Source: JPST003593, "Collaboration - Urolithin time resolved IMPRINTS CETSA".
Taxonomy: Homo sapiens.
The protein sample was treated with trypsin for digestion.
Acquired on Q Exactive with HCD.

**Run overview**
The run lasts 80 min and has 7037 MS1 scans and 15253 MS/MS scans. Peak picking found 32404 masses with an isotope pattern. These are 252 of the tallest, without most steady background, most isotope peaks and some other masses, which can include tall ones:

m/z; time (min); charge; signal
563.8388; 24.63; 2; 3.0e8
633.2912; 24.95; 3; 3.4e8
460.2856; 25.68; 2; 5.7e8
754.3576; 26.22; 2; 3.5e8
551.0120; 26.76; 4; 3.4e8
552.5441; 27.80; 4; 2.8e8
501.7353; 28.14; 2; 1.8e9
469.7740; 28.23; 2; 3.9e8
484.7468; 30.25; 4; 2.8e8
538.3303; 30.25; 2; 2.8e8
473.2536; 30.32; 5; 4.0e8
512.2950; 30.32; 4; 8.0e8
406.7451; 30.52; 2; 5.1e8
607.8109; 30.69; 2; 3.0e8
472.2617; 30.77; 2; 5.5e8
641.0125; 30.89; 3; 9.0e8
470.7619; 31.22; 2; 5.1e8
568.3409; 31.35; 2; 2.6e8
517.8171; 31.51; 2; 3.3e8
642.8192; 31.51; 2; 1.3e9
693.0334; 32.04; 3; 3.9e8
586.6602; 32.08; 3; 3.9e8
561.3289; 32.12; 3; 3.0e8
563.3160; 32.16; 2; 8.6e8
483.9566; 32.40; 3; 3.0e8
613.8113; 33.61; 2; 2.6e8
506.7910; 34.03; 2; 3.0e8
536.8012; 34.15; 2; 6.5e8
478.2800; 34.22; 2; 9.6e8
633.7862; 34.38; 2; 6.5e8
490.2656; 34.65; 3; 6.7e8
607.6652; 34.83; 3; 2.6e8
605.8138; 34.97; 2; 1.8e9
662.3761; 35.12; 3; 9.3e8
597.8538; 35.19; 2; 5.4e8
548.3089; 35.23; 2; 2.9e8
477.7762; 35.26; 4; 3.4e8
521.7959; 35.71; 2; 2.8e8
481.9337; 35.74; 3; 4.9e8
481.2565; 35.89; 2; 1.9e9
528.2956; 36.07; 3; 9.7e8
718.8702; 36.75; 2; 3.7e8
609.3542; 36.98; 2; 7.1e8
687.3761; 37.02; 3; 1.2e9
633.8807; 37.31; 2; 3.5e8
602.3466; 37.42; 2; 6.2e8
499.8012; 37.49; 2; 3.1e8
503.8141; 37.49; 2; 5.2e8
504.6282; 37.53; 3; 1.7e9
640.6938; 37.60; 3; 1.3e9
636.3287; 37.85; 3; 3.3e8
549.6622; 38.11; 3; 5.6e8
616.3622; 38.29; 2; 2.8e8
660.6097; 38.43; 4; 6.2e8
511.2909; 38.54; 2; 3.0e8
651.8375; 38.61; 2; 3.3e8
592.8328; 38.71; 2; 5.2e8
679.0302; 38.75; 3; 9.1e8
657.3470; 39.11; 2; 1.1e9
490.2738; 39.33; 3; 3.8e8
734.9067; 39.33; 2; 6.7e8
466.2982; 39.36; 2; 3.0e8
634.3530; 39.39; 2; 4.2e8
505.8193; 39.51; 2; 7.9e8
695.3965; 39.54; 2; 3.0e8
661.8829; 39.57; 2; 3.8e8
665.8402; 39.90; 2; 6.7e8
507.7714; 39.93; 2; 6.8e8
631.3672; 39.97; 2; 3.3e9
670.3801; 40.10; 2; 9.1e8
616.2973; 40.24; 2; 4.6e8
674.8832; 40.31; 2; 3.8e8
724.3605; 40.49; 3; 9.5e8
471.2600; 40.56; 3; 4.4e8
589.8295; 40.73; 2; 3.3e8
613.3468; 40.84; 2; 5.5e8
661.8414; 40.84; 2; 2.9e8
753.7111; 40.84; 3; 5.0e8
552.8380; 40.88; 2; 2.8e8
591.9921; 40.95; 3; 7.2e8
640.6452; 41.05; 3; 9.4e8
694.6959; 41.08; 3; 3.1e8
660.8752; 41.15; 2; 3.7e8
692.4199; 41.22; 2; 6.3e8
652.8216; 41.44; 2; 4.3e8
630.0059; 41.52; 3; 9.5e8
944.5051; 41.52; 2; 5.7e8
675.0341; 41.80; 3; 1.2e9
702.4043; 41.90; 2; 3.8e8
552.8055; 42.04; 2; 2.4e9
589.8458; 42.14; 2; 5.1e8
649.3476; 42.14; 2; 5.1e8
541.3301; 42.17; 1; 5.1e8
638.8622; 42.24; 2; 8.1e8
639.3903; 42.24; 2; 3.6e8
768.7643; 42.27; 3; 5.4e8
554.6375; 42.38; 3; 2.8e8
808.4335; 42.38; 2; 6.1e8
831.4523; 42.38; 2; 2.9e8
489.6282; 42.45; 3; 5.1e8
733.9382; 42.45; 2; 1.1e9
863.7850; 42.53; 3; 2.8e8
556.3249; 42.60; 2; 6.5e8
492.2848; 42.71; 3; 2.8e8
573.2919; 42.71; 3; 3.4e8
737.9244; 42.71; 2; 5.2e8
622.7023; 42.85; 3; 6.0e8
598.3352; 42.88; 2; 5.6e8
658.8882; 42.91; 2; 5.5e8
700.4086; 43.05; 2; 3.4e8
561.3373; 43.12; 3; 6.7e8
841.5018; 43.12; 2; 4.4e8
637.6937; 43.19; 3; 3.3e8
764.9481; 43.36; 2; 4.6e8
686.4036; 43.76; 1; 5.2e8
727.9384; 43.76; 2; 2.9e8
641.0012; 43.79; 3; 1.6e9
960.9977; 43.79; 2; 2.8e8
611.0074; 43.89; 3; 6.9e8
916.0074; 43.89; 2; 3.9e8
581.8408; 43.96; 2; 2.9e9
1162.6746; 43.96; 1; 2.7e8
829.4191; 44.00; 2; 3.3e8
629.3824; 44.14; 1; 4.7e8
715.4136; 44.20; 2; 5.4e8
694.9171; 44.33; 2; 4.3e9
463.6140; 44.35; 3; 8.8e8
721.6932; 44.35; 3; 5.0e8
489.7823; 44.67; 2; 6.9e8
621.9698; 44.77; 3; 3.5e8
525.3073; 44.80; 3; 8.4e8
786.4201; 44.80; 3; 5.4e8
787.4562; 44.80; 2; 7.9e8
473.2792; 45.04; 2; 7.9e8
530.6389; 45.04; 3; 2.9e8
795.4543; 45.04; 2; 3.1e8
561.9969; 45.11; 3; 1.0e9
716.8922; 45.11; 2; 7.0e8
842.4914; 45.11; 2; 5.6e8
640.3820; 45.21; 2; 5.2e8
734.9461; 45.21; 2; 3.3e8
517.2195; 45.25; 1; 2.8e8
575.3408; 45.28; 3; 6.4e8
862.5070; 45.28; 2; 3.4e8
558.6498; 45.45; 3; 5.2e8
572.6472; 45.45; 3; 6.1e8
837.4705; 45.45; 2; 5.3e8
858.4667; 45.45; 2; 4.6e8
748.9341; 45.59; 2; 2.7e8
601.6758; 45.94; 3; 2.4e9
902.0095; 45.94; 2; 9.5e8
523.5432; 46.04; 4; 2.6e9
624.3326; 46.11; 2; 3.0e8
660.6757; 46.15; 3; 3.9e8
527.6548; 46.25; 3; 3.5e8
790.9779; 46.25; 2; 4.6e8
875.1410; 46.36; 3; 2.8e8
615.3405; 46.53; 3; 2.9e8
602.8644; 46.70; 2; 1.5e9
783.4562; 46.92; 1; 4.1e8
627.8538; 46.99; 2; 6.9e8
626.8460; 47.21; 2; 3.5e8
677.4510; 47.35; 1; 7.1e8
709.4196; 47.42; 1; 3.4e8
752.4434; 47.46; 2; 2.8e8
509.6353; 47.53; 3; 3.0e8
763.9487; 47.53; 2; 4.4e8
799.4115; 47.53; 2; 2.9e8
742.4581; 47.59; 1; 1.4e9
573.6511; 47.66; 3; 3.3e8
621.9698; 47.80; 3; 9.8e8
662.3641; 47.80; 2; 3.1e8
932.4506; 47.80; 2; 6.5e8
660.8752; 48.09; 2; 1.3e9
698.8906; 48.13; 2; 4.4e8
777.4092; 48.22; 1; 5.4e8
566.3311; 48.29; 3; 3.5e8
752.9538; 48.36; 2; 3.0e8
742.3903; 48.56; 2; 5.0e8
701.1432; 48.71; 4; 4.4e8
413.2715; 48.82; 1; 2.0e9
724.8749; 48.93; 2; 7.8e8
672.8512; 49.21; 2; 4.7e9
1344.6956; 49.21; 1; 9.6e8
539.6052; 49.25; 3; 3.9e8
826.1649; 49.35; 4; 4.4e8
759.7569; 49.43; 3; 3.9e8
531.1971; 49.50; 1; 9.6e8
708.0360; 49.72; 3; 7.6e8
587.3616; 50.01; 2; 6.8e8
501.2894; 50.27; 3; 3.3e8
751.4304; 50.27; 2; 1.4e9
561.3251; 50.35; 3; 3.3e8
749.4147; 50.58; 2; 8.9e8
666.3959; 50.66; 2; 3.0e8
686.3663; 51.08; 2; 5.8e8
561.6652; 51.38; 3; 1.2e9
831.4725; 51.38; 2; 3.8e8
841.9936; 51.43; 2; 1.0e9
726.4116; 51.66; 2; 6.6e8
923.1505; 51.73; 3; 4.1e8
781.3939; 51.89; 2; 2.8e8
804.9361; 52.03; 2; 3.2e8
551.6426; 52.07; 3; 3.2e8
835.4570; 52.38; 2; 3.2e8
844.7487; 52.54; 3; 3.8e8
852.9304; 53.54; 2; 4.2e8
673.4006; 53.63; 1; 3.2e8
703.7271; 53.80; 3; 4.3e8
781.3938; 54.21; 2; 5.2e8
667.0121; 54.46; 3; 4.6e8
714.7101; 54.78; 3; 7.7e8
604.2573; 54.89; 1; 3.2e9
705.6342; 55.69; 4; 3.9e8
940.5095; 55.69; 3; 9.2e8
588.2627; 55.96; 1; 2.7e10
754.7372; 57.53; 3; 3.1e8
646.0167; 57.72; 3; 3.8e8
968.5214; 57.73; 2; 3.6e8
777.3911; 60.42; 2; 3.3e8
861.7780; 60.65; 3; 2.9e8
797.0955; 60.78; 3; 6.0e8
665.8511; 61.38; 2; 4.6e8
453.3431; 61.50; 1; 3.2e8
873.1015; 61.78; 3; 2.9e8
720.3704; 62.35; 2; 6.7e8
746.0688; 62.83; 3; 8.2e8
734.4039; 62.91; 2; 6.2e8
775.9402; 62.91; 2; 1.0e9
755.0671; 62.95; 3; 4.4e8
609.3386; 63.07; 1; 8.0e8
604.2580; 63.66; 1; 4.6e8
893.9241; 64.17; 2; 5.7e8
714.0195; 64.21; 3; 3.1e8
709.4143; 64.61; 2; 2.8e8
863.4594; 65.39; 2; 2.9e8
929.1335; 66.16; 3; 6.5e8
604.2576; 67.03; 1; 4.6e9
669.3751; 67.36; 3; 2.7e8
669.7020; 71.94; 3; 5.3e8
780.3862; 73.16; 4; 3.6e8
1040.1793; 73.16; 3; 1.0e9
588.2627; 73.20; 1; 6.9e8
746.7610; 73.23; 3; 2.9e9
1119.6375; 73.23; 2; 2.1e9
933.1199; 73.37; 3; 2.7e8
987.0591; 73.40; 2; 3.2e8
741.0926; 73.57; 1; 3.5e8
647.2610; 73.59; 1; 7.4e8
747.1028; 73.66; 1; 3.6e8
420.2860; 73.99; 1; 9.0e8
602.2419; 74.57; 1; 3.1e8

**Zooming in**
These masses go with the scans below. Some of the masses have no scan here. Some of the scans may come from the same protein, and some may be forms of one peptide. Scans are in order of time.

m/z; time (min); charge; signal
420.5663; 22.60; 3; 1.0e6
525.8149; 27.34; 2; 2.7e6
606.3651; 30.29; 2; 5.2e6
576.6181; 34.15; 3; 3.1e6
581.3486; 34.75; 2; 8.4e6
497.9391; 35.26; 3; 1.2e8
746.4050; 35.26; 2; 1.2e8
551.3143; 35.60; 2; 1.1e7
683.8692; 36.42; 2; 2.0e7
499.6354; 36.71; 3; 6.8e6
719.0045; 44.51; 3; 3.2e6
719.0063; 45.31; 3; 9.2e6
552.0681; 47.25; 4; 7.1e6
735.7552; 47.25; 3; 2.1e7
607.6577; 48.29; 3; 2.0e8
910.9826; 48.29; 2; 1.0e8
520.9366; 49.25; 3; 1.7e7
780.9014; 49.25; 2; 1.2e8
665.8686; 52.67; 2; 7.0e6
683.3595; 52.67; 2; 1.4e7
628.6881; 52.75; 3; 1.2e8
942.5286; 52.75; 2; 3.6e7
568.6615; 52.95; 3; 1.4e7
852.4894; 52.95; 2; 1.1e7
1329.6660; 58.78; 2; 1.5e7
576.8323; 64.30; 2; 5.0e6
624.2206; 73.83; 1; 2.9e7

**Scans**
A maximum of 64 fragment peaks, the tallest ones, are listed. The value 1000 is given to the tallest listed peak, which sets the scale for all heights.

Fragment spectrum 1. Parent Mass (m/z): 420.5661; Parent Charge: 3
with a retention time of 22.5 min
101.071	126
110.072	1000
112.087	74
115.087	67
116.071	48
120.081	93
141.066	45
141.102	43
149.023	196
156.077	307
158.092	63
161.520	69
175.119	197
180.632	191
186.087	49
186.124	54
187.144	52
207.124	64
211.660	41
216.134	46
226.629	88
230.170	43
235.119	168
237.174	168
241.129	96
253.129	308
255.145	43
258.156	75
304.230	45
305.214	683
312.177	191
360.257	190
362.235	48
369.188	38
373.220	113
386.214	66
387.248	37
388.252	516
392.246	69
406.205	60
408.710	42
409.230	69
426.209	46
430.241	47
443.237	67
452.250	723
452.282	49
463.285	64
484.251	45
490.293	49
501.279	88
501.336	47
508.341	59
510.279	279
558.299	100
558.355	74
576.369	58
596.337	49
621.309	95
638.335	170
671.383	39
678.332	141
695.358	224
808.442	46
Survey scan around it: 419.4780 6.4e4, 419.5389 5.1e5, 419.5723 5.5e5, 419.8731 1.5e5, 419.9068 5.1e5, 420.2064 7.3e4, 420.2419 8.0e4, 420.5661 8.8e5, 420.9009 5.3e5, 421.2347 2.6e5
What each peak is:
156.077  y1 +H
253.129  y2 +P
409.230  y3 +R
510.279  y4 +T
638.335  y5 +Q
695.358  y6 +G
808.442  y7 +L
452.250  b1 +[TMTpro]-M[Oxidation]
235.119  y2-H2O
621.309  y5-NH3
678.332  y6-NH3
501.336  b2-CH4SO
558.355  b3-CH4SO
386.214  internal QTR
443.237  internal GQTR
101.071  imm(Q)
110.072  imm(H)
112.087  imm(R-NH3)
305.214  intact tag
Possible peptides:
1. [TMTpro]-M[Oxidation]LGQTRPH, probability 0.99
Source protein: Focal adhesion kinase 1 (PTK2, Q05397)

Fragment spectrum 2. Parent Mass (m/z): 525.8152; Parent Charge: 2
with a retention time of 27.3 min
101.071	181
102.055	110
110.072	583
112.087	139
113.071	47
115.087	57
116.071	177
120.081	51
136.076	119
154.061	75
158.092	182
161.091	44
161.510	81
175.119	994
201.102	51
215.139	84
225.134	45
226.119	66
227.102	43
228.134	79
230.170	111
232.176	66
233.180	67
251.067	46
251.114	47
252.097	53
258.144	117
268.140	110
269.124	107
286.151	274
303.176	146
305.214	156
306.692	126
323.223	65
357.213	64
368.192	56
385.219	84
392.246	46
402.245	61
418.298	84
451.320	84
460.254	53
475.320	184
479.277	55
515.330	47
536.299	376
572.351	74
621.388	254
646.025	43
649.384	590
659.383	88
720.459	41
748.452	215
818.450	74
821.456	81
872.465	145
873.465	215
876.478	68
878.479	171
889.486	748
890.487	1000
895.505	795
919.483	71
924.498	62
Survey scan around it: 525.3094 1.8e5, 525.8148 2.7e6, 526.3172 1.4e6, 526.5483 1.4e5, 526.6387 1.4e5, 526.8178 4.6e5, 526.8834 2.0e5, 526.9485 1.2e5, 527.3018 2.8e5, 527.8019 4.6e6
What each peak is:
175.119  y1 +R
303.176  y2 +Q
402.245  y3 +V
515.330  y4 +L
572.351  y5 +G
659.383  y6 +S
392.246  b1 +[TMTpro]-S
479.277  b2 +S
536.299  b3 +G
649.384  b4 +L
748.452  b5 +V
158.092  y1-NH3
286.151  y2-NH3
385.219  y3-NH3
621.388  a4
720.459  a5
258.144  internal SGL
357.213  internal SGLV
101.071  imm(Q)
112.087  imm(R-NH3)
305.214  intact tag
Possible peptides:
1. [TMTpro]-SSGLVQR, probability 0.99
Source protein: Golgi phosphoprotein 3 (GOLPH3, Q9H4A6)

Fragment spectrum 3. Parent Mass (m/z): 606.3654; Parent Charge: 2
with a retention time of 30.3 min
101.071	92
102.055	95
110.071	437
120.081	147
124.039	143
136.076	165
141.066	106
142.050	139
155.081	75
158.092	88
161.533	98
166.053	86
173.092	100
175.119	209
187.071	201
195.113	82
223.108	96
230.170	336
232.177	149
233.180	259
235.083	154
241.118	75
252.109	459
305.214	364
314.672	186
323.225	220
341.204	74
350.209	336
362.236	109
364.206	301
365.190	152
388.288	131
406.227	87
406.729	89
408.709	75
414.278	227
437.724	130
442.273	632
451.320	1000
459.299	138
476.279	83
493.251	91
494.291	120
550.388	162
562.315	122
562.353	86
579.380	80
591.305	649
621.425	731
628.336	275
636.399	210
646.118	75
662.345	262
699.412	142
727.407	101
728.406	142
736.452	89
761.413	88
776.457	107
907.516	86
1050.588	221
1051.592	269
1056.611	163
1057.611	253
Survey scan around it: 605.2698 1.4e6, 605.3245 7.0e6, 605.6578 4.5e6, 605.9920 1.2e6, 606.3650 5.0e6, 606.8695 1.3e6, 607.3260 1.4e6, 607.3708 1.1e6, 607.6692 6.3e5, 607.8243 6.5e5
What each peak is:
451.320  y1 +K[TMTpro]
550.388  y2 +V
621.425  y3 +A
736.452  y4 +N[Deamidated]
362.236  b1 +[TMTpro]-G
476.279  b3 +GG
591.305  b4 +N[Deamidated]
662.345  b5 +A
761.413  b6 +V
305.214  intact tag
Possible peptides:
1. [TMTpro]-GGGN[Deamidated]AVK[TMTpro], probability 0.98
Source protein: Peptidyl-prolyl cis-trans isomerase NIMA-interacting 4 (PIN4, Q9Y237)

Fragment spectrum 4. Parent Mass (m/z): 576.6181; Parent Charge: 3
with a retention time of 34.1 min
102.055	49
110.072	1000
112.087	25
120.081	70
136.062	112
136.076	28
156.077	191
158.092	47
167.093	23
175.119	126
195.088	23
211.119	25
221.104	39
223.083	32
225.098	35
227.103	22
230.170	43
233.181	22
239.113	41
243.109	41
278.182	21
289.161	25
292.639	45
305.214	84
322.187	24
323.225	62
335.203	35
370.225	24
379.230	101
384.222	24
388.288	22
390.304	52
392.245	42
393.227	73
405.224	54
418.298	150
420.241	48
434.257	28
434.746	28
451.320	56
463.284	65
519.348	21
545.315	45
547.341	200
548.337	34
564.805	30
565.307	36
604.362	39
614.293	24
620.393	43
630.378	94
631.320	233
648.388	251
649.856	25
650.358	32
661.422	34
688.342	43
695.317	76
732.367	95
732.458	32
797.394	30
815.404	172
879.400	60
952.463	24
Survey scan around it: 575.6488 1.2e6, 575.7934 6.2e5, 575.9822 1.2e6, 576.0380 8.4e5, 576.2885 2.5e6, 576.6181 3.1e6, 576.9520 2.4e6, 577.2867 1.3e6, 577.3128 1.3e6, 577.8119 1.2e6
What each peak is:
175.119  y1 +R
322.187  y2 +F
695.317  y5 +PEM[Oxidation]
418.298  b1 +[TMTpro]-L
547.341  b2 +E
648.388  b3 +T
393.227  b4^2 +H
158.092  y1-NH3
405.224  y3-CH4SO
631.320  y5-CH4SO
732.367  y6-CH4SO
879.400  y7-CH4SO
630.378  b3-H2O
384.222  b4-H2O^2
390.304  a1
519.348  a2
620.393  a3
211.119  internal TH-CO
221.104  internal TH-H2O
227.103  internal PE
239.113  internal TH
102.055  imm(E)
110.072  imm(H)
112.087  imm(R-NH3)
120.081  imm(F)
305.214  intact tag
Possible peptides:
1. [TMTpro]-LETHM[Oxidation]TPEM[Oxidation]FR, probability 0.99
Source protein: ATP-dependent RNA helicase A (DHX9, Q08211)

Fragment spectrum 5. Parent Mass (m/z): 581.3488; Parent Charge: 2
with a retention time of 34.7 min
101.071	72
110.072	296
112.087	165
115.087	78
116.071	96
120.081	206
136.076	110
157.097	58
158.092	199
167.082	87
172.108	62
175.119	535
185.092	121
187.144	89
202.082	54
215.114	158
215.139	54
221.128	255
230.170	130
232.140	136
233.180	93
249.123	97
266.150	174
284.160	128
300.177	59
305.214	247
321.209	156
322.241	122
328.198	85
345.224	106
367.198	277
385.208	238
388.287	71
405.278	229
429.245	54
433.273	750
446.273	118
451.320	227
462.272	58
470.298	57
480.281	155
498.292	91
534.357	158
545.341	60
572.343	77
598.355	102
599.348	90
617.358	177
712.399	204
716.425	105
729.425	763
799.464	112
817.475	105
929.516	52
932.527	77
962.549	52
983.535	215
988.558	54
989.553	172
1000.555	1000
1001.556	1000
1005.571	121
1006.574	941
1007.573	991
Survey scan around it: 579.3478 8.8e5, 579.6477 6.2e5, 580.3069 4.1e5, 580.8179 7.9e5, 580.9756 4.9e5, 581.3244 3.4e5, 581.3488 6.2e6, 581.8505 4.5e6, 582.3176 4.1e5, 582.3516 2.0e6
What each peak is:
175.119  y1 +R
232.140  y2 +G
345.224  y3 +I
446.273  y4 +T
545.341  y5 +V
729.425  y7 +PS
433.273  b1 +[TMTpro]-Q
617.358  b3 +PS
716.425  b4 +V
817.475  b5 +T
158.092  y1-NH3
215.114  y2-NH3
328.198  y3-NH3
429.245  y4-NH3
712.399  y7-NH3
599.348  b3-H2O
799.464  b5-H2O
405.278  a1
572.343  parent-H2O^2
266.150  internal PSV-H2O
284.160  internal PSV
385.208  internal PSVT
498.292  internal PSVTI
101.071  imm(Q)
112.087  imm(R-NH3)
305.214  intact tag
Possible peptides:
1. [TMTpro]-QPSVTIGR, probability 0.99
Source protein: Forkhead box protein K1 (FOXK1, P85037)

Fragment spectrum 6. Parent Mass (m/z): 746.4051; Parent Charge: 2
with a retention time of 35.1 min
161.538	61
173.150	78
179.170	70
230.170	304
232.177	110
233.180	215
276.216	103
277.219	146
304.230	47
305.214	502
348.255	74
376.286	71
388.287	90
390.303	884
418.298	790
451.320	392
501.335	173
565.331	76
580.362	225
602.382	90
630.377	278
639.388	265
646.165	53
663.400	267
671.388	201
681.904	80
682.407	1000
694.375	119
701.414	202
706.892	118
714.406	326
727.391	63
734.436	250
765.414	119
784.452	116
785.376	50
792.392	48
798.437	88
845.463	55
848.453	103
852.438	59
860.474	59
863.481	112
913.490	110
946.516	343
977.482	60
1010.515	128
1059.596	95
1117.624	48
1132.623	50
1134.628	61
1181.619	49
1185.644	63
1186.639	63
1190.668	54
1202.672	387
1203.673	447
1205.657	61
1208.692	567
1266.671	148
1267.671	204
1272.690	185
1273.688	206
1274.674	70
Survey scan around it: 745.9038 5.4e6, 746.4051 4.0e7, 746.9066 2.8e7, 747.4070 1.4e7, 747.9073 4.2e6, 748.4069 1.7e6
What each peak is:
451.320  y1 +K[TMTpro]
580.362  y2 +E
727.391  y3 +M[Oxidation]
798.437  y4 +A
418.298  b1 +[TMTpro]-I
565.331  b2 +M[Oxidation]
694.375  b3 +E
765.414  b4 +A
663.400  y3-CH4SO
734.436  y4-CH4SO
863.481  y5-CH4SO
1010.515  y6-CH4SO
501.335  b2-CH4SO
630.377  b3-CH4SO
701.414  b4-CH4SO
848.453  b5-CH4SO
390.303  a1
714.406  parent-CH4SO^2
305.214  intact tag
Possible peptides:
1. [TMTpro]-IM[Oxidation]EAM[Oxidation]EK[TMTpro], probability 0.99
Source protein: Peptidyl-prolyl cis-trans isomerase NIMA-interacting 4 (PIN4, Q9Y237)

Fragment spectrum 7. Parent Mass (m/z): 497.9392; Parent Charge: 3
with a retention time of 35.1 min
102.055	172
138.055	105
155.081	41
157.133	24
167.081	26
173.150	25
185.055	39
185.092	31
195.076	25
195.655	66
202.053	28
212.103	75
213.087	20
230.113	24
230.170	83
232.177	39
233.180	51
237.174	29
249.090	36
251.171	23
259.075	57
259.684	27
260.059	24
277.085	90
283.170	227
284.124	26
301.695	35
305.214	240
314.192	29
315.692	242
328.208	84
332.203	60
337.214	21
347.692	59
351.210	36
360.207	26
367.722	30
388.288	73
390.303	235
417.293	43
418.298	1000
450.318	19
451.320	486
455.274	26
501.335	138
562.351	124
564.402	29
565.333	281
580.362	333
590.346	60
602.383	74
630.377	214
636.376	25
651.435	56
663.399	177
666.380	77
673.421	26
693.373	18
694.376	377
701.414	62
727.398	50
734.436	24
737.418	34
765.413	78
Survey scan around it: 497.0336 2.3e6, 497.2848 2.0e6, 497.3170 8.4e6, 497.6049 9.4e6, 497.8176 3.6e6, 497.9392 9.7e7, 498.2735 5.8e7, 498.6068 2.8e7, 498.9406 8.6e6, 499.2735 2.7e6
The same neutral mass as scan 6, at another charge and at about the same time. The peaks in common include that scan's b1, b2, b3, b4, y1, y2 and y3.
What each peak is:
451.320  y1 +K[TMTpro]
580.362  y2 +E
727.398  y3 +M[Oxidation]
418.298  b1 +[TMTpro]-I
565.333  b2 +M[Oxidation]
694.376  b3 +E
765.413  b4 +A
562.351  y2-H2O
663.399  y3-CH4SO
734.436  y4-CH4SO
501.335  b2-CH4SO
630.377  b3-CH4SO
701.414  b4-CH4SO
390.303  a1
666.380  a3
737.418  a4
249.090  internal M[Oxidation]E-CO
259.075  internal M[Oxidation]E-H2O
277.085  internal M[Oxidation]E
102.055  imm(E)
305.214  intact tag
Possible peptides:
1. [TMTpro]-IM[Oxidation]EAM[Oxidation]EK[TMTpro], probability 0.99
Source protein: Peptidyl-prolyl cis-trans isomerase NIMA-interacting 4 (PIN4, Q9Y237)

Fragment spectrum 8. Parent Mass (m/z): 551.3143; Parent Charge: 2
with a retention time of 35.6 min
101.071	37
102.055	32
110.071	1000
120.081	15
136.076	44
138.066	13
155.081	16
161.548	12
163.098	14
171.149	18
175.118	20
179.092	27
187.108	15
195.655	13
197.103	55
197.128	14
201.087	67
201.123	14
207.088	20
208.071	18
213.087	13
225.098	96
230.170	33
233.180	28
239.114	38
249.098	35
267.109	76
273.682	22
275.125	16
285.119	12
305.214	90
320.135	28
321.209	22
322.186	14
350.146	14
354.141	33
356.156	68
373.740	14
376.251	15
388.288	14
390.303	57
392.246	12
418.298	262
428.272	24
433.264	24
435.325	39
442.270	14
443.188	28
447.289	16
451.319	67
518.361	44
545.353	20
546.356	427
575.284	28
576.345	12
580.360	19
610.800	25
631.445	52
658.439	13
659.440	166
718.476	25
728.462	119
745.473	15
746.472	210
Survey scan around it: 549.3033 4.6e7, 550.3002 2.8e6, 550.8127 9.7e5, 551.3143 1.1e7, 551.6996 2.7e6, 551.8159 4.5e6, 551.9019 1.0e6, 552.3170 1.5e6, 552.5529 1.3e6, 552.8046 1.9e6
What each peak is:
356.156  y3 +HEA
443.188  y4 +S
418.298  b1 +[TMTpro]-L
546.356  b2 +Q
659.440  b3 +I
746.472  b4 +S
442.270  b5^2 +H
201.087  y2-H2O
728.462  b4-H2O
433.264  b5-H2O^2
390.303  a1
518.361  a2
631.445  a3
718.476  a4
197.103  internal SH-CO
201.123  internal IS
207.088  internal SH-H2O
225.098  internal SH
239.114  internal HE-CO
249.098  internal HE-H2O
267.109  internal HE
354.141  internal SHE
101.071  imm(Q)
102.055  imm(E)
110.071  imm(H)
305.214  intact tag
Possible peptides:
1. [TMTpro]-LQISHEA, probability 0.90
Source protein: ATP-dependent RNA helicase A (DHX9, Q08211)

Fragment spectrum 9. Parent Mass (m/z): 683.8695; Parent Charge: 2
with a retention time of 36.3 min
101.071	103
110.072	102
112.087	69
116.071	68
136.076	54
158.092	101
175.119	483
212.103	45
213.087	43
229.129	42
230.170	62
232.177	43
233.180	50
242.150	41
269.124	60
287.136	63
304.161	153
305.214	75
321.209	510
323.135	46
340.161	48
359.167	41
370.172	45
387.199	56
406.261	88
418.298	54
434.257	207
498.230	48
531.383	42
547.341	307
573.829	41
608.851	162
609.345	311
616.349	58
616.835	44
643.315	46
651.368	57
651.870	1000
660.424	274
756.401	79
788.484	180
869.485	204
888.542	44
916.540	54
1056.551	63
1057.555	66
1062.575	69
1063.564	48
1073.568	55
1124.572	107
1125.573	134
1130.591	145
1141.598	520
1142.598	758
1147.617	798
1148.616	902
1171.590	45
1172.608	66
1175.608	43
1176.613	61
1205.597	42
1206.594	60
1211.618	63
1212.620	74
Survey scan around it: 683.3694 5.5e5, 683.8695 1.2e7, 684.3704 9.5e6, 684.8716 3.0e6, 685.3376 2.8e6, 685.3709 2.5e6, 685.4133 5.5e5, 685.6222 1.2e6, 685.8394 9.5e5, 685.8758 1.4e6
What each peak is:
175.119  y1 +R
304.161  y2 +E
434.257  b1 +[TMTpro]-E
547.341  b2 +L
660.424  b3 +L
788.484  b4 +Q
916.540  b5 +Q
158.092  y1-NH3
287.136  y2-NH3
387.199  y3-CH4SO
643.315  y5-CH4SO
756.401  y6-CH4SO
869.485  y7-CH4SO
406.261  a1
888.542  a5
651.870  parent-CH4SO^2
101.071  imm(Q)
112.087  imm(R-NH3)
305.214  intact tag
Possible peptides:
1. [TMTpro]-ELLQQM[Oxidation]ER, probability 0.99
Source protein: Glutathione S-transferase LANCL1 (LANCL1, O43813)

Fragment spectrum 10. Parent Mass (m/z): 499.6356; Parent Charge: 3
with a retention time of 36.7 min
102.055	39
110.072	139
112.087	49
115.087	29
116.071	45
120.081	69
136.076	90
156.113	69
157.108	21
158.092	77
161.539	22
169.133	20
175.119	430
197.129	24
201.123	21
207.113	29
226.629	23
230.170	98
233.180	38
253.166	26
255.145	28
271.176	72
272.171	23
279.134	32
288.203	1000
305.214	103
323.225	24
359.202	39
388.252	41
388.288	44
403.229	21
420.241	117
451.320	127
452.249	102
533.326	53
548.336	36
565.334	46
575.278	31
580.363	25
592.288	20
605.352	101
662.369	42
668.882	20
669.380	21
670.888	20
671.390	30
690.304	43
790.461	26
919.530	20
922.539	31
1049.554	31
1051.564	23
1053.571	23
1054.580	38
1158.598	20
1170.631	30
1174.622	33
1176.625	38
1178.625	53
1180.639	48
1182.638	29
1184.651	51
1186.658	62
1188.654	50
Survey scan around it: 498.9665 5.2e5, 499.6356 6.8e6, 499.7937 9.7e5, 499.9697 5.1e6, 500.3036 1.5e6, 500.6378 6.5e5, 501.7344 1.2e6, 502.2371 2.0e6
What each peak is:
175.119  y1 +R
288.203  y2 +I
403.229  y3 +D
420.241  b1 +[TMTpro]-D
533.326  b2 +L
662.369  b3 +E
605.352  b5^2 +K[TMTpro]D
157.108  y1-H2O
158.092  y1-NH3
271.176  y2-NH3
548.336  internal K[TMTpro]D
790.461  internal LEK[TMTpro]D
102.055  imm(E)
112.087  imm(R-NH3)
305.214  intact tag
Possible peptides:
1. [TMTpro]-DLEK[TMTpro]DIR, probability 0.98
Source protein: Annexin A7 (ANXA7, P20073)

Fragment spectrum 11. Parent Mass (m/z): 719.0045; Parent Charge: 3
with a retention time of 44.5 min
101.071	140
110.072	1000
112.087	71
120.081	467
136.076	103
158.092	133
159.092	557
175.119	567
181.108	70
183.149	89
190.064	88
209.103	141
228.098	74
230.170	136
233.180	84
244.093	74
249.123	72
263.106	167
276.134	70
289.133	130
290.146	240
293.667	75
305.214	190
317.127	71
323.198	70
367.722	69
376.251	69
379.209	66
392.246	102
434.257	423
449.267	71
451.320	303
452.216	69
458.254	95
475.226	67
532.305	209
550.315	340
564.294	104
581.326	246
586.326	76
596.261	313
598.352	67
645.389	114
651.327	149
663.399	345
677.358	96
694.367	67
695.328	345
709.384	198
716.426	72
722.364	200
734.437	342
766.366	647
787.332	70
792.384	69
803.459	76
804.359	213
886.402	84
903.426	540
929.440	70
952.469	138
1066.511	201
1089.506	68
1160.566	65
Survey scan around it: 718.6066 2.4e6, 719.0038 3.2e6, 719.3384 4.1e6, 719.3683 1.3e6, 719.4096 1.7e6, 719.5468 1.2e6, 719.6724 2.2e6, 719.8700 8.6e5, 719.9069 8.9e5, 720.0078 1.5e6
What each peak is:
175.119  y1 +R
379.209  y3 +GF
596.261  y5 +GC[Carbamidomethyl]
695.328  y6 +V
766.366  y7 +A
903.426  y8 +H
452.216  y8^2
1089.506  y9 +W
434.257  b1 +[TMTpro]-E
581.326  b2 +F
709.384  b3 +Q
952.469  b5 +QN[Deamidated]
1066.511  b6 +N
158.092  y1-NH3
886.402  y8-NH3
181.108  internal HA-CO
209.103  internal HA
244.093  internal QN[Deamidated]
276.134  internal FQ
317.127  internal VGC[Carbamidomethyl]
101.071  imm(Q)
110.072  imm(H)
112.087  imm(R-NH3)
120.081  imm(F)
159.092  imm(W)
305.214  intact tag
Possible peptides:
1. [TMTpro]-EFQQN[Deamidated]NWHAVGC[Carbamidomethyl]GFR, probability 0.95
Source protein: Methionine adenosyltransferase 2 subunit beta (MAT2B, Q9NZL9)

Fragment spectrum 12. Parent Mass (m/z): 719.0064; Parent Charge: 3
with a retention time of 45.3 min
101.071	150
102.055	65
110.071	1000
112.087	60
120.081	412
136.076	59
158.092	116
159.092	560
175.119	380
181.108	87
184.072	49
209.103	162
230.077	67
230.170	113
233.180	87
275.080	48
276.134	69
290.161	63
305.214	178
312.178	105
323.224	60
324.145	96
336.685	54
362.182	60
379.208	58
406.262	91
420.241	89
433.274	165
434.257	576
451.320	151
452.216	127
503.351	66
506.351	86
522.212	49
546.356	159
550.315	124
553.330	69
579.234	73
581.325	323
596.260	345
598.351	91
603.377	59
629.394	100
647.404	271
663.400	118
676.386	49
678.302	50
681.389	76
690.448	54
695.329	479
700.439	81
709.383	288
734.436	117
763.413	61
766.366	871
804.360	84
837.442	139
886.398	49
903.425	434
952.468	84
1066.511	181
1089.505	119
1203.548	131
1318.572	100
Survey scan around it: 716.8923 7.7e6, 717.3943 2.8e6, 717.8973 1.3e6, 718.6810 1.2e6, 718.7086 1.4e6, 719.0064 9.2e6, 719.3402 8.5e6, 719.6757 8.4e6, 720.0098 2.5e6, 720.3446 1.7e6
Same precursor as scan 11. Shared peaks include scan 11's y1, y3, y5, y6, y7, y8, y8^2 and y9.
What each peak is:
175.119  y1 +R
379.208  y3 +GF
596.260  y5 +GC[Carbamidomethyl]
695.329  y6 +V
766.366  y7 +A
903.425  y8 +H
452.216  y8^2
1089.505  y9 +W
1203.548  y10 +N
1318.572  y11 +N[Deamidated]
434.257  b1 +[TMTpro]-E
581.325  b2 +F
709.383  b3 +Q
837.442  b4 +Q
952.468  b5 +N[Deamidated]
1066.511  b6 +N
158.092  y1-NH3
362.182  y3-NH3
522.212  y4-NH3
579.234  y5-NH3
678.302  y6-NH3
886.398  y8-NH3
406.262  a1
553.330  a2
681.389  a3
181.108  internal HA-CO
209.103  internal HA
230.077  internal N[Deamidated]N
275.080  internal GC[Carbamidomethyl]G
276.134  internal FQ
324.145  internal WH
101.071  imm(Q)
102.055  imm(E)
110.071  imm(H)
112.087  imm(R-NH3)
120.081  imm(F)
159.092  imm(W)
305.214  intact tag
Possible peptides:
1. [TMTpro]-EFQQN[Deamidated]NWHAVGC[Carbamidomethyl]GFR, probability 0.98
Source protein: Methionine adenosyltransferase 2 subunit beta (MAT2B, Q9NZL9)

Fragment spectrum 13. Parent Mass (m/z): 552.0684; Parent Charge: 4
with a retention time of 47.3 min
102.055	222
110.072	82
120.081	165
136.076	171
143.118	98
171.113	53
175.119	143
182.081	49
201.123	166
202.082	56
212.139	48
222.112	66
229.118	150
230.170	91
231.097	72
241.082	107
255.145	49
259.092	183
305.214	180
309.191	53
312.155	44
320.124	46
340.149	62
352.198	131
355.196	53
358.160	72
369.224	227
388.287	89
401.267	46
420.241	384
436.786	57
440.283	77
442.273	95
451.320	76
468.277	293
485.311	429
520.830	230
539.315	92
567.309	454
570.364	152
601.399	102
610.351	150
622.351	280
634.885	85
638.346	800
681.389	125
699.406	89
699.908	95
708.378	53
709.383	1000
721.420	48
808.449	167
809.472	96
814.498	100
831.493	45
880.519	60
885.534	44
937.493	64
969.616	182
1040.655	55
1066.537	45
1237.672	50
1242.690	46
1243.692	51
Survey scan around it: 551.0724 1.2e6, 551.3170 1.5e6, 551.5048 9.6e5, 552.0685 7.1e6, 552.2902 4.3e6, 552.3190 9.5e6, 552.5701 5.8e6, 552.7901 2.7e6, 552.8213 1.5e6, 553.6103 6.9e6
What each peak is:
175.119  y1 +R
369.224  y3 +PP
401.267  y4^2 +K[TMTpro]
436.786  y5^2 +A
969.616  y6 +P
485.311  y6^2
1040.655  y7 +A
520.830  y7^2
570.364  y8^2 +V
634.885  y9^2 +E
699.406  y10^2 +E
420.241  b1 +[TMTpro]-D
567.309  b2 +F
638.346  b3 +A
709.383  b4 +A
808.449  b5 +V
937.493  b6 +E
1066.537  b7 +E
255.145  y2-NH3
352.198  y3-NH3
539.315  a2
610.351  a3
681.389  a4
143.118  internal AV-CO
171.113  internal AV
201.123  internal VE-CO
229.118  internal VE
231.097  internal EE-CO
241.082  internal EE-H2O
259.092  internal EE
340.149  internal VEE-H2O
358.160  internal VEE
601.399  internal PAK[TMTpro]
102.055  imm(E)
120.081  imm(F)
305.214  intact tag
699.908  y10^2 isotope
Possible peptides:
1. [TMTpro]-DFAAVEEVAPAK[TMTpro]PPR, probability 0.99
Source protein: WD repeat-containing protein 44 (WDR44, Q5JSH3)

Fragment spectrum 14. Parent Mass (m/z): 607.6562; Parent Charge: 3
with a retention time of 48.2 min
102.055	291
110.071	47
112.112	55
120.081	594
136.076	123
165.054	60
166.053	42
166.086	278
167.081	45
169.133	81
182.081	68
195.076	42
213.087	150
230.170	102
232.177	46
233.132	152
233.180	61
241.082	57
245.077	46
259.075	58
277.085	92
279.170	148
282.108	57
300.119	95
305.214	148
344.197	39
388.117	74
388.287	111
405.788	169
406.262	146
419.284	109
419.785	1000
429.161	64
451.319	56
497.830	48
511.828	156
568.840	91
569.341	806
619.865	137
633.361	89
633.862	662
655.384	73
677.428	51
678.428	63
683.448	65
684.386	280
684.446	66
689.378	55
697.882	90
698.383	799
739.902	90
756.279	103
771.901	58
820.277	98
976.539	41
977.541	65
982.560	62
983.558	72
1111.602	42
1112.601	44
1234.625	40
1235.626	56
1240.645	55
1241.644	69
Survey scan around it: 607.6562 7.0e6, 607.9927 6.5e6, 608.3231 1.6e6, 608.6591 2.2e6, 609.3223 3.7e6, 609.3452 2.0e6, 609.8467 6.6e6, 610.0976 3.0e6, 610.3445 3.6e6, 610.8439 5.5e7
What each peak is:
166.086  y1 +F
279.170  y2 +L
406.262  b1 +[TMTpro]-T
419.785  b2^2 +K[TMTpro]
511.828  b4^2 +PS
569.341  b5^2 +D
633.862  b6^2 +E
698.383  b7^2 +E
771.901  b8^2 +M[Oxidation]
689.378  b7-H2O^2
245.077  internal DE
259.075  internal EM[Oxidation]-H2O
277.085  internal EM[Oxidation]
282.108  internal PSD-H2O
300.119  internal PSD
429.161  internal PSDE
102.055  imm(E)
120.081  imm(F)
305.214  intact tag
Possible peptides:
1. [TMTpro]-TK[TMTpro]PSDEEM[Oxidation]LF, probability 0.99
Source protein: Acyl-CoA-binding protein (DBI, P07108)

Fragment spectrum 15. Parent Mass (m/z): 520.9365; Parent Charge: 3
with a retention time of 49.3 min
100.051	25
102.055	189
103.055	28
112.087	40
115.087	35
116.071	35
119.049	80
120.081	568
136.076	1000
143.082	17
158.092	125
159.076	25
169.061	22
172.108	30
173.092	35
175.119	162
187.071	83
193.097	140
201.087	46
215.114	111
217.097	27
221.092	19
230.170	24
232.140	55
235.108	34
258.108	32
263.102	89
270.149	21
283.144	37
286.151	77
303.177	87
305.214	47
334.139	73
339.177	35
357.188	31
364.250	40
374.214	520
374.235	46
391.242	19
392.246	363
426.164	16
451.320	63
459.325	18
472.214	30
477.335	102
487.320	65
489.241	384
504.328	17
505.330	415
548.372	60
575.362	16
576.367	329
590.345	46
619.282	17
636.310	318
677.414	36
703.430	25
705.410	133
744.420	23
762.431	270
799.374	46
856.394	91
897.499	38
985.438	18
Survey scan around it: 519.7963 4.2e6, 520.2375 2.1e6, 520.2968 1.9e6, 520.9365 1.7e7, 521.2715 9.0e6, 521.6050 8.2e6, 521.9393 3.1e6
What each peak is:
175.119  y1 +R
232.140  y2 +G
303.177  y3 +A
374.214  y4 +A
489.241  y5 +D
636.310  y6 +F
799.374  y7 +Y
856.394  y8 +G
985.438  y9 +E
392.246  b1 +[TMTpro]-S
505.330  b2 +L
576.367  b3 +A
705.410  b4 +E
762.431  b5 +G
158.092  y1-NH3
215.114  y2-NH3
286.151  y3-NH3
357.188  y4-NH3
472.214  y5-NH3
619.282  y6-NH3
487.320  b2-H2O
744.420  b5-H2O
364.250  a1
477.335  a2
548.372  a3
677.414  a4
115.087  internal AA-CO
143.082  internal AA
159.076  internal EG-CO
169.061  internal EG-H2O
173.092  internal AE-CO
187.071  internal EG
193.097  internal GY-CO
201.087  internal AE
221.092  internal GY
235.108  internal FD-CO
258.108  internal AEG
263.102  internal FD
334.139  internal FDA
426.164  internal YFD
102.055  imm(E)
112.087  imm(R-NH3)
120.081  imm(F)
136.076  imm(Y)
305.214  intact tag
Possible peptides:
1. [TMTpro]-SLAEGYFDAAGR, probability 0.99
Source protein: Glutathione S-transferase LANCL1 (LANCL1, O43813)

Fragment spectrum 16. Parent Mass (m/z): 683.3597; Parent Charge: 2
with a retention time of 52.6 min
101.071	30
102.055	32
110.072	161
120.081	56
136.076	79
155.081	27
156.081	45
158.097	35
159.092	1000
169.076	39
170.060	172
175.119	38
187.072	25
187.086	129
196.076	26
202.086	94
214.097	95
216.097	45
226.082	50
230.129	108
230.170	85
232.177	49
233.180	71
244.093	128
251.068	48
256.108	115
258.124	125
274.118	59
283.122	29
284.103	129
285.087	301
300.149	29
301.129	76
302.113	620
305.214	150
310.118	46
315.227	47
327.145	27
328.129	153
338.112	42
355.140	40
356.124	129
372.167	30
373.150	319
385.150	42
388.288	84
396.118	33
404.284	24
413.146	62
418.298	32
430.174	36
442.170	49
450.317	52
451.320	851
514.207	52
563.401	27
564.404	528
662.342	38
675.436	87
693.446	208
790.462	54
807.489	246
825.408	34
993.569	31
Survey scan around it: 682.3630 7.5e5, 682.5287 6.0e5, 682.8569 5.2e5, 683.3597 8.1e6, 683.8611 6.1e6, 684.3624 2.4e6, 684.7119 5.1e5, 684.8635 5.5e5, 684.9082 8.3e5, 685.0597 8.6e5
What each peak is:
451.320  y1 +K[TMTpro]
564.404  y2 +L
693.446  y3 +E
807.489  y4 +N
993.569  y5 +W
302.113  b2 +WD
373.150  b3 +A
675.436  y3-H2O
790.462  y4-NH3
284.103  b2-H2O
355.140  b3-H2O
274.118  a2
187.072  internal DA
216.097  internal NE-CO
226.082  internal NE-H2O
230.129  internal AW-CO
244.093  internal NE
258.124  internal AW
301.129  internal WN
372.167  internal AWN
430.174  internal WNE
102.055  imm(E)
159.092  imm(W)
305.214  intact tag
Possible peptides:
1. WDAWNELK[TMTpro], probability 0.99
Source protein: Acyl-CoA-binding protein (DBI, P07108)

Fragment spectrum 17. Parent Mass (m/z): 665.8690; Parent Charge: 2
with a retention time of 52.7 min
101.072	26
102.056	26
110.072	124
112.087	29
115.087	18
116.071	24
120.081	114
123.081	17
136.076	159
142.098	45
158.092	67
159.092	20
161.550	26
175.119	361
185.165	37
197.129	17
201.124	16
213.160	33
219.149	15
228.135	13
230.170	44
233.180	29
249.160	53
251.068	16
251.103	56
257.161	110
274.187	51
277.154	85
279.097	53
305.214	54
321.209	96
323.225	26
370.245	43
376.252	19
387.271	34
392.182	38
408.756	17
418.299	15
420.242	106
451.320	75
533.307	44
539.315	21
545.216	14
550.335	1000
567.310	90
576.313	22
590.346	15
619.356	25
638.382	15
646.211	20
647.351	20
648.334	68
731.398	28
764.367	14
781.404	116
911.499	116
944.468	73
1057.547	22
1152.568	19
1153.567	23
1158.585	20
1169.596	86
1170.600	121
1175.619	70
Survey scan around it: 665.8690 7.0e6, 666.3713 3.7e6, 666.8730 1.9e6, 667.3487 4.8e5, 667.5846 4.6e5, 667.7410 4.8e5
What each peak is:
175.119  y1 +R
274.187  y2 +V
387.271  y3 +L
550.335  y4 +Y
911.499  y7 +FVN[Deamidated]
420.242  b1 +[TMTpro]-D
567.310  b2 +F
781.404  b4 +VN[Deamidated]
944.468  b5 +Y
1057.547  b6 +L
158.092  y1-NH3
257.161  y2-NH3
370.245  y3-NH3
533.307  y4-NH3
648.334  y5-NH3
539.315  a2
638.382  a3
185.165  internal LV-CO
213.160  internal LV
249.160  internal YL-CO
251.103  internal N[Deamidated]Y-CO
277.154  internal YL
279.097  internal N[Deamidated]Y
392.182  internal N[Deamidated]YL
112.087  imm(R-NH3)
120.081  imm(F)
136.076  imm(Y)
305.214  intact tag
Possible peptides:
1. [TMTpro]-DFVN[Deamidated]YLVR, probability 0.99
Source protein: ATP-dependent RNA helicase A (DHX9, Q08211)

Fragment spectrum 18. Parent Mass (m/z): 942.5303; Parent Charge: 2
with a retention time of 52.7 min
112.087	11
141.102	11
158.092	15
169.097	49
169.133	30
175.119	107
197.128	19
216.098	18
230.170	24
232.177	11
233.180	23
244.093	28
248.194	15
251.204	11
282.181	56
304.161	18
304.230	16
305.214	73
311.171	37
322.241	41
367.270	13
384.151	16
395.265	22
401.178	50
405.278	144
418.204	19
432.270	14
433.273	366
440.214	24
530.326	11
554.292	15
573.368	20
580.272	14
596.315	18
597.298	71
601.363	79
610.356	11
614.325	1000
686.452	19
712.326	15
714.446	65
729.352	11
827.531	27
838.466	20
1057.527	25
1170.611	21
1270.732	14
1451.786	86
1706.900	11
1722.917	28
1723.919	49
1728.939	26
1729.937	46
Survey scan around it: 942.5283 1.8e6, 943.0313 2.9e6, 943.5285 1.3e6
What each peak is:
175.119  y1 +R
304.161  y2 +E
418.204  y3 +N
614.325  y5 +PV
729.352  y6 +D
1057.527  y9 +SQL
1170.611  y10 +I
1451.786  y13 +PAI
433.273  b1 +[TMTpro]-Q
530.326  b2 +P
601.363  b3 +A
714.446  b4 +I
827.531  b5 +I
1270.732  b9
158.092  y1-NH3
401.178  y3-NH3
596.315  y5-H2O
597.298  y5-NH3
712.326  y6-NH3
405.278  a1
573.368  a3
686.452  a4
141.102  internal PA-CO
169.097  internal PA
169.133  internal PV-CO
197.128  internal PV
216.098  internal SQ
244.093  internal NE
282.181  internal PAI
311.171  internal PVN
395.265  internal PAII
440.214  internal PVNE
610.356  internal PAIISQ
112.087  imm(R-NH3)
305.214  intact tag
Possible peptides:
1. [TMTpro]-QPAIISQLDPVNER, probability 0.99
Source protein: ATP-dependent RNA helicase A (DHX9, Q08211)

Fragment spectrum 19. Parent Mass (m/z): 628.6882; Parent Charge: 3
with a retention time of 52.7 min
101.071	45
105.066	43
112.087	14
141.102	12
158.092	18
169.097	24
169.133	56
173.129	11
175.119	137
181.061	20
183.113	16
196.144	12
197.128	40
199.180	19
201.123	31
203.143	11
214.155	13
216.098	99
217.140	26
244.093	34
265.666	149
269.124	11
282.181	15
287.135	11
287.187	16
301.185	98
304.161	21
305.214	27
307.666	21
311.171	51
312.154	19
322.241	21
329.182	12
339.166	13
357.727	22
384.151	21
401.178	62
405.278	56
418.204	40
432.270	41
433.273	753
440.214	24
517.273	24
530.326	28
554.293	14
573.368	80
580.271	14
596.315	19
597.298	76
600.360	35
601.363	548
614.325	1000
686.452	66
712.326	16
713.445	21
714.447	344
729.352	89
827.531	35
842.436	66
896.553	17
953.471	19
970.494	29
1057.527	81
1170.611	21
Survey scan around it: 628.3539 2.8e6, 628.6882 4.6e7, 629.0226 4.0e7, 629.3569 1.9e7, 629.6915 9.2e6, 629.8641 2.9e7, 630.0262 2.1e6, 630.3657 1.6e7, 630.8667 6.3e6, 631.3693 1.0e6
The same neutral mass as scan 18, at another charge and at about the same time. The peaks in common include that scan's b5, y1, y2, y3, y5, y6, y9 and y10.
What each peak is:
175.119  y1 +R
304.161  y2 +E
418.204  y3 +N
517.273  y4 +V
614.325  y5 +P
307.666  y5^2
729.352  y6 +D
842.436  y7 +L
970.494  y8 +Q
1057.527  y9 +S
1170.611  y10 +I
433.273  b1 +[TMTpro]-Q
530.326  b2 +P
601.363  b3 +A
714.447  b4 +I
827.531  b5 +I
158.092  y1-NH3
287.135  y2-NH3
401.178  y3-NH3
596.315  y5-H2O
597.298  y5-NH3
712.326  y6-NH3
953.471  y8-NH3
896.553  b6-H2O
405.278  a1
573.368  a3
686.452  a4
141.102  internal PA-CO
169.097  internal PA
169.133  internal PV-CO
173.129  internal IS-CO
183.113  internal IS-H2O
197.128  internal PV
201.123  internal IS
216.098  internal SQ
244.093  internal NE
282.181  internal PAI
311.171  internal PVN
312.154  internal DPV
329.182  internal ISQ
440.214  internal PVNE
101.071  imm(Q)
112.087  imm(R-NH3)
305.214  intact tag
Possible peptides:
1. [TMTpro]-QPAIISQLDPVNER, probability 0.99
Source protein: ATP-dependent RNA helicase A (DHX9, Q08211)

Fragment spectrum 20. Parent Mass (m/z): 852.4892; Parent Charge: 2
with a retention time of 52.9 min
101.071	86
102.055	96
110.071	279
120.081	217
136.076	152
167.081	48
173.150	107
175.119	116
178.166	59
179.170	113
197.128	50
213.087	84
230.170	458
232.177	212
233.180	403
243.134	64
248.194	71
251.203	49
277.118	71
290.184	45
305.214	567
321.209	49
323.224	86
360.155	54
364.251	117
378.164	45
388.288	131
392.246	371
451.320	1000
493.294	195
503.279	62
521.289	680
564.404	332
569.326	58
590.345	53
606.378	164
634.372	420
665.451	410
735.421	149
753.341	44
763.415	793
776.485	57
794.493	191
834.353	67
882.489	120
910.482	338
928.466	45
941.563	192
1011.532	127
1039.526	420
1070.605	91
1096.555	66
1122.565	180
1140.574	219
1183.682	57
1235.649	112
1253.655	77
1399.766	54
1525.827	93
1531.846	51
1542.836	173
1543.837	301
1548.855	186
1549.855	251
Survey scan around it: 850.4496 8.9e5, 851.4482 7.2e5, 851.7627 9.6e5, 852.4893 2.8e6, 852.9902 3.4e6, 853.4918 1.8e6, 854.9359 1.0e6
What each peak is:
451.320  y1 +K[TMTpro]
564.404  y2 +L
665.451  y3 +T
794.493  y4 +E
941.563  y5 +F
1070.605  y6 +E
1183.682  y7 +L
392.246  b1 +[TMTpro]-S
521.289  b2 +E
634.372  b3 +L
763.415  b4 +E
910.482  b5 +F
1039.526  b6 +E
1140.574  b7 +T
1253.655  b8 +L
776.485  y4-H2O
503.279  b2-H2O
1122.565  b7-H2O
1235.649  b8-H2O
364.251  a1
493.294  a2
606.378  a3
735.421  a4
882.489  a5
1011.532  a6
243.134  internal EL
277.118  internal EF
360.155  internal FET-H2O
378.164  internal FET
102.055  imm(E)
120.081  imm(F)
305.214  intact tag
Possible peptides:
1. [TMTpro]-SELEFETLK[TMTpro], probability 0.99
Source protein: WD repeat-containing protein 44 (WDR44, Q5JSH3)

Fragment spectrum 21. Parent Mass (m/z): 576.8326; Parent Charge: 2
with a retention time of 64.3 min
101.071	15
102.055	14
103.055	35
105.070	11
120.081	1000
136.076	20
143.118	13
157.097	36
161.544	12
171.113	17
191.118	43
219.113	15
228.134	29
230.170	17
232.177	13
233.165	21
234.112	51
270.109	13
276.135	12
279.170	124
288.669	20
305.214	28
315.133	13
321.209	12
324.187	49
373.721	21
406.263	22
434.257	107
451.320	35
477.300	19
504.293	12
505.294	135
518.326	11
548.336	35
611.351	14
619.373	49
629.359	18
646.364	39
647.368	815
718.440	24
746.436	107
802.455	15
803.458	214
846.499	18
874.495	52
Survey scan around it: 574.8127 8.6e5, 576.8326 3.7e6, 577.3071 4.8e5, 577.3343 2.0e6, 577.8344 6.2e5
What each peak is:
279.170  y2 +FL
434.257  b1 +[TMTpro]-E
505.294  b2 +A
647.368  b4 +AA
746.436  b5 +V
803.458  b6 +G
874.495  b7 +A
629.359  b4-H2O
406.263  a1
477.300  a2
548.336  a3
619.373  a4
718.440  a5
846.499  a7
143.118  internal AV-CO
157.097  internal VG
171.113  internal AV
191.118  internal AF-CO
219.113  internal AF
228.134  internal AVG
276.135  internal GAF
102.055  imm(E)
120.081  imm(F)
305.214  intact tag
Possible peptides:
1. [TMTpro]-EAAAVGAFL, probability 0.99
Source protein: Methionine adenosyltransferase 2 subunit beta (MAT2B, Q9NZL9)

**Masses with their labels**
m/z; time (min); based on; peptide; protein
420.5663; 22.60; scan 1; [TMTpro]-M[Oxidation]LGQTRPH; PTK2
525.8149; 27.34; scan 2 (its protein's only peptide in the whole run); [TMTpro]-SSGLVQR; GOLPH3 (rests on one peptide)
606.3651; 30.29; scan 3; [TMTpro]-GGGN[Deamidated]AVK[TMTpro]; PIN4
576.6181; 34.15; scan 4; [TMTpro]-LETHM[Oxidation]TPEM[Oxidation]FR; DHX9
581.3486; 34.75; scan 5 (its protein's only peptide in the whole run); [TMTpro]-QPSVTIGR; FOXK1 (rests on one peptide)
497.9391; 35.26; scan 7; [TMTpro]-IM[Oxidation]EAM[Oxidation]EK[TMTpro]; PIN4
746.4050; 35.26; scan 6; [TMTpro]-IM[Oxidation]EAM[Oxidation]EK[TMTpro]; PIN4
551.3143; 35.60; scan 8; [TMTpro]-LQISHEA; DHX9
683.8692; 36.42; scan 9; [TMTpro]-ELLQQM[Oxidation]ER; LANCL1
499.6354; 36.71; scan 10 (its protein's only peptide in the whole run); [TMTpro]-DLEK[TMTpro]DIR; ANXA7 (rests on one peptide)
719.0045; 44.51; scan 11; [TMTpro]-EFQQN[Deamidated]NWHAVGC[Carbamidomethyl]GFR; MAT2B
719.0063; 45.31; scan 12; [TMTpro]-EFQQN[Deamidated]NWHAVGC[Carbamidomethyl]GFR; MAT2B
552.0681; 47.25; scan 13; [TMTpro]-DFAAVEEVAPAK[TMTpro]PPR; WDR44
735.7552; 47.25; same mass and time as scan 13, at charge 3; [TMTpro]-DFAAVEEVAPAK[TMTpro]PPR; WDR44
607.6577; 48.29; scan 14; [TMTpro]-TK[TMTpro]PSDEEM[Oxidation]LF; DBI
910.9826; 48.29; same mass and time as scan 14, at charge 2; [TMTpro]-TK[TMTpro]PSDEEM[Oxidation]LF; DBI
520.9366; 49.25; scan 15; [TMTpro]-SLAEGYFDAAGR; LANCL1
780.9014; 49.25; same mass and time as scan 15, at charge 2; [TMTpro]-SLAEGYFDAAGR; LANCL1
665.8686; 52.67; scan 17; [TMTpro]-DFVN[Deamidated]YLVR; DHX9
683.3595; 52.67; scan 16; WDAWNELK[TMTpro]; DBI
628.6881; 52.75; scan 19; [TMTpro]-QPAIISQLDPVNER; DHX9
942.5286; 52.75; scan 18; [TMTpro]-QPAIISQLDPVNER; DHX9
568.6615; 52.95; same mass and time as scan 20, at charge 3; [TMTpro]-SELEFETLK[TMTpro]; WDR44
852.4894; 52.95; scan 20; [TMTpro]-SELEFETLK[TMTpro]; WDR44
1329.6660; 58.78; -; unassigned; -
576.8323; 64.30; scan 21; [TMTpro]-EAAAVGAFL; MAT2B
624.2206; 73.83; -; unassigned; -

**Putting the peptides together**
- Scans 3, 6 and 7: 2 peptides of Peptidyl-prolyl cis-trans isomerase NIMA-interacting 4 (PIN4, Q9Y237). These scans cover residues 33-39 and 51-57 of its 131 residues.
- Scans 4, 8, 17, 18 and 19: 4 peptides of ATP-dependent RNA helicase A (DHX9, Q08211). These scans cover residues 64-71, 785-795, 1090-1096 and 1117-1130 of its 1270 residues.
- Scans 9 and 15: 2 peptides of Glutathione S-transferase LANCL1 (LANCL1, O43813). These scans cover residues 16-27 and 42-49 of its 399 residues.
- Scans 11, 12 and 21: 2 peptides of Methionine adenosyltransferase 2 subunit beta (MAT2B, Q9NZL9). These scans cover residues 47-61 and 123-131 of its 334 residues.
- Scans 13 and 20: 2 peptides of WD repeat-containing protein 44 (WDR44, Q5JSH3). These scans cover residues 202-216 and 262-270 of its 913 residues.
- Scans 14 and 16: 2 peptides of Acyl-CoA-binding protein (DBI, P07108). These scans cover residues 18-27 and 56-63 of its 87 residues.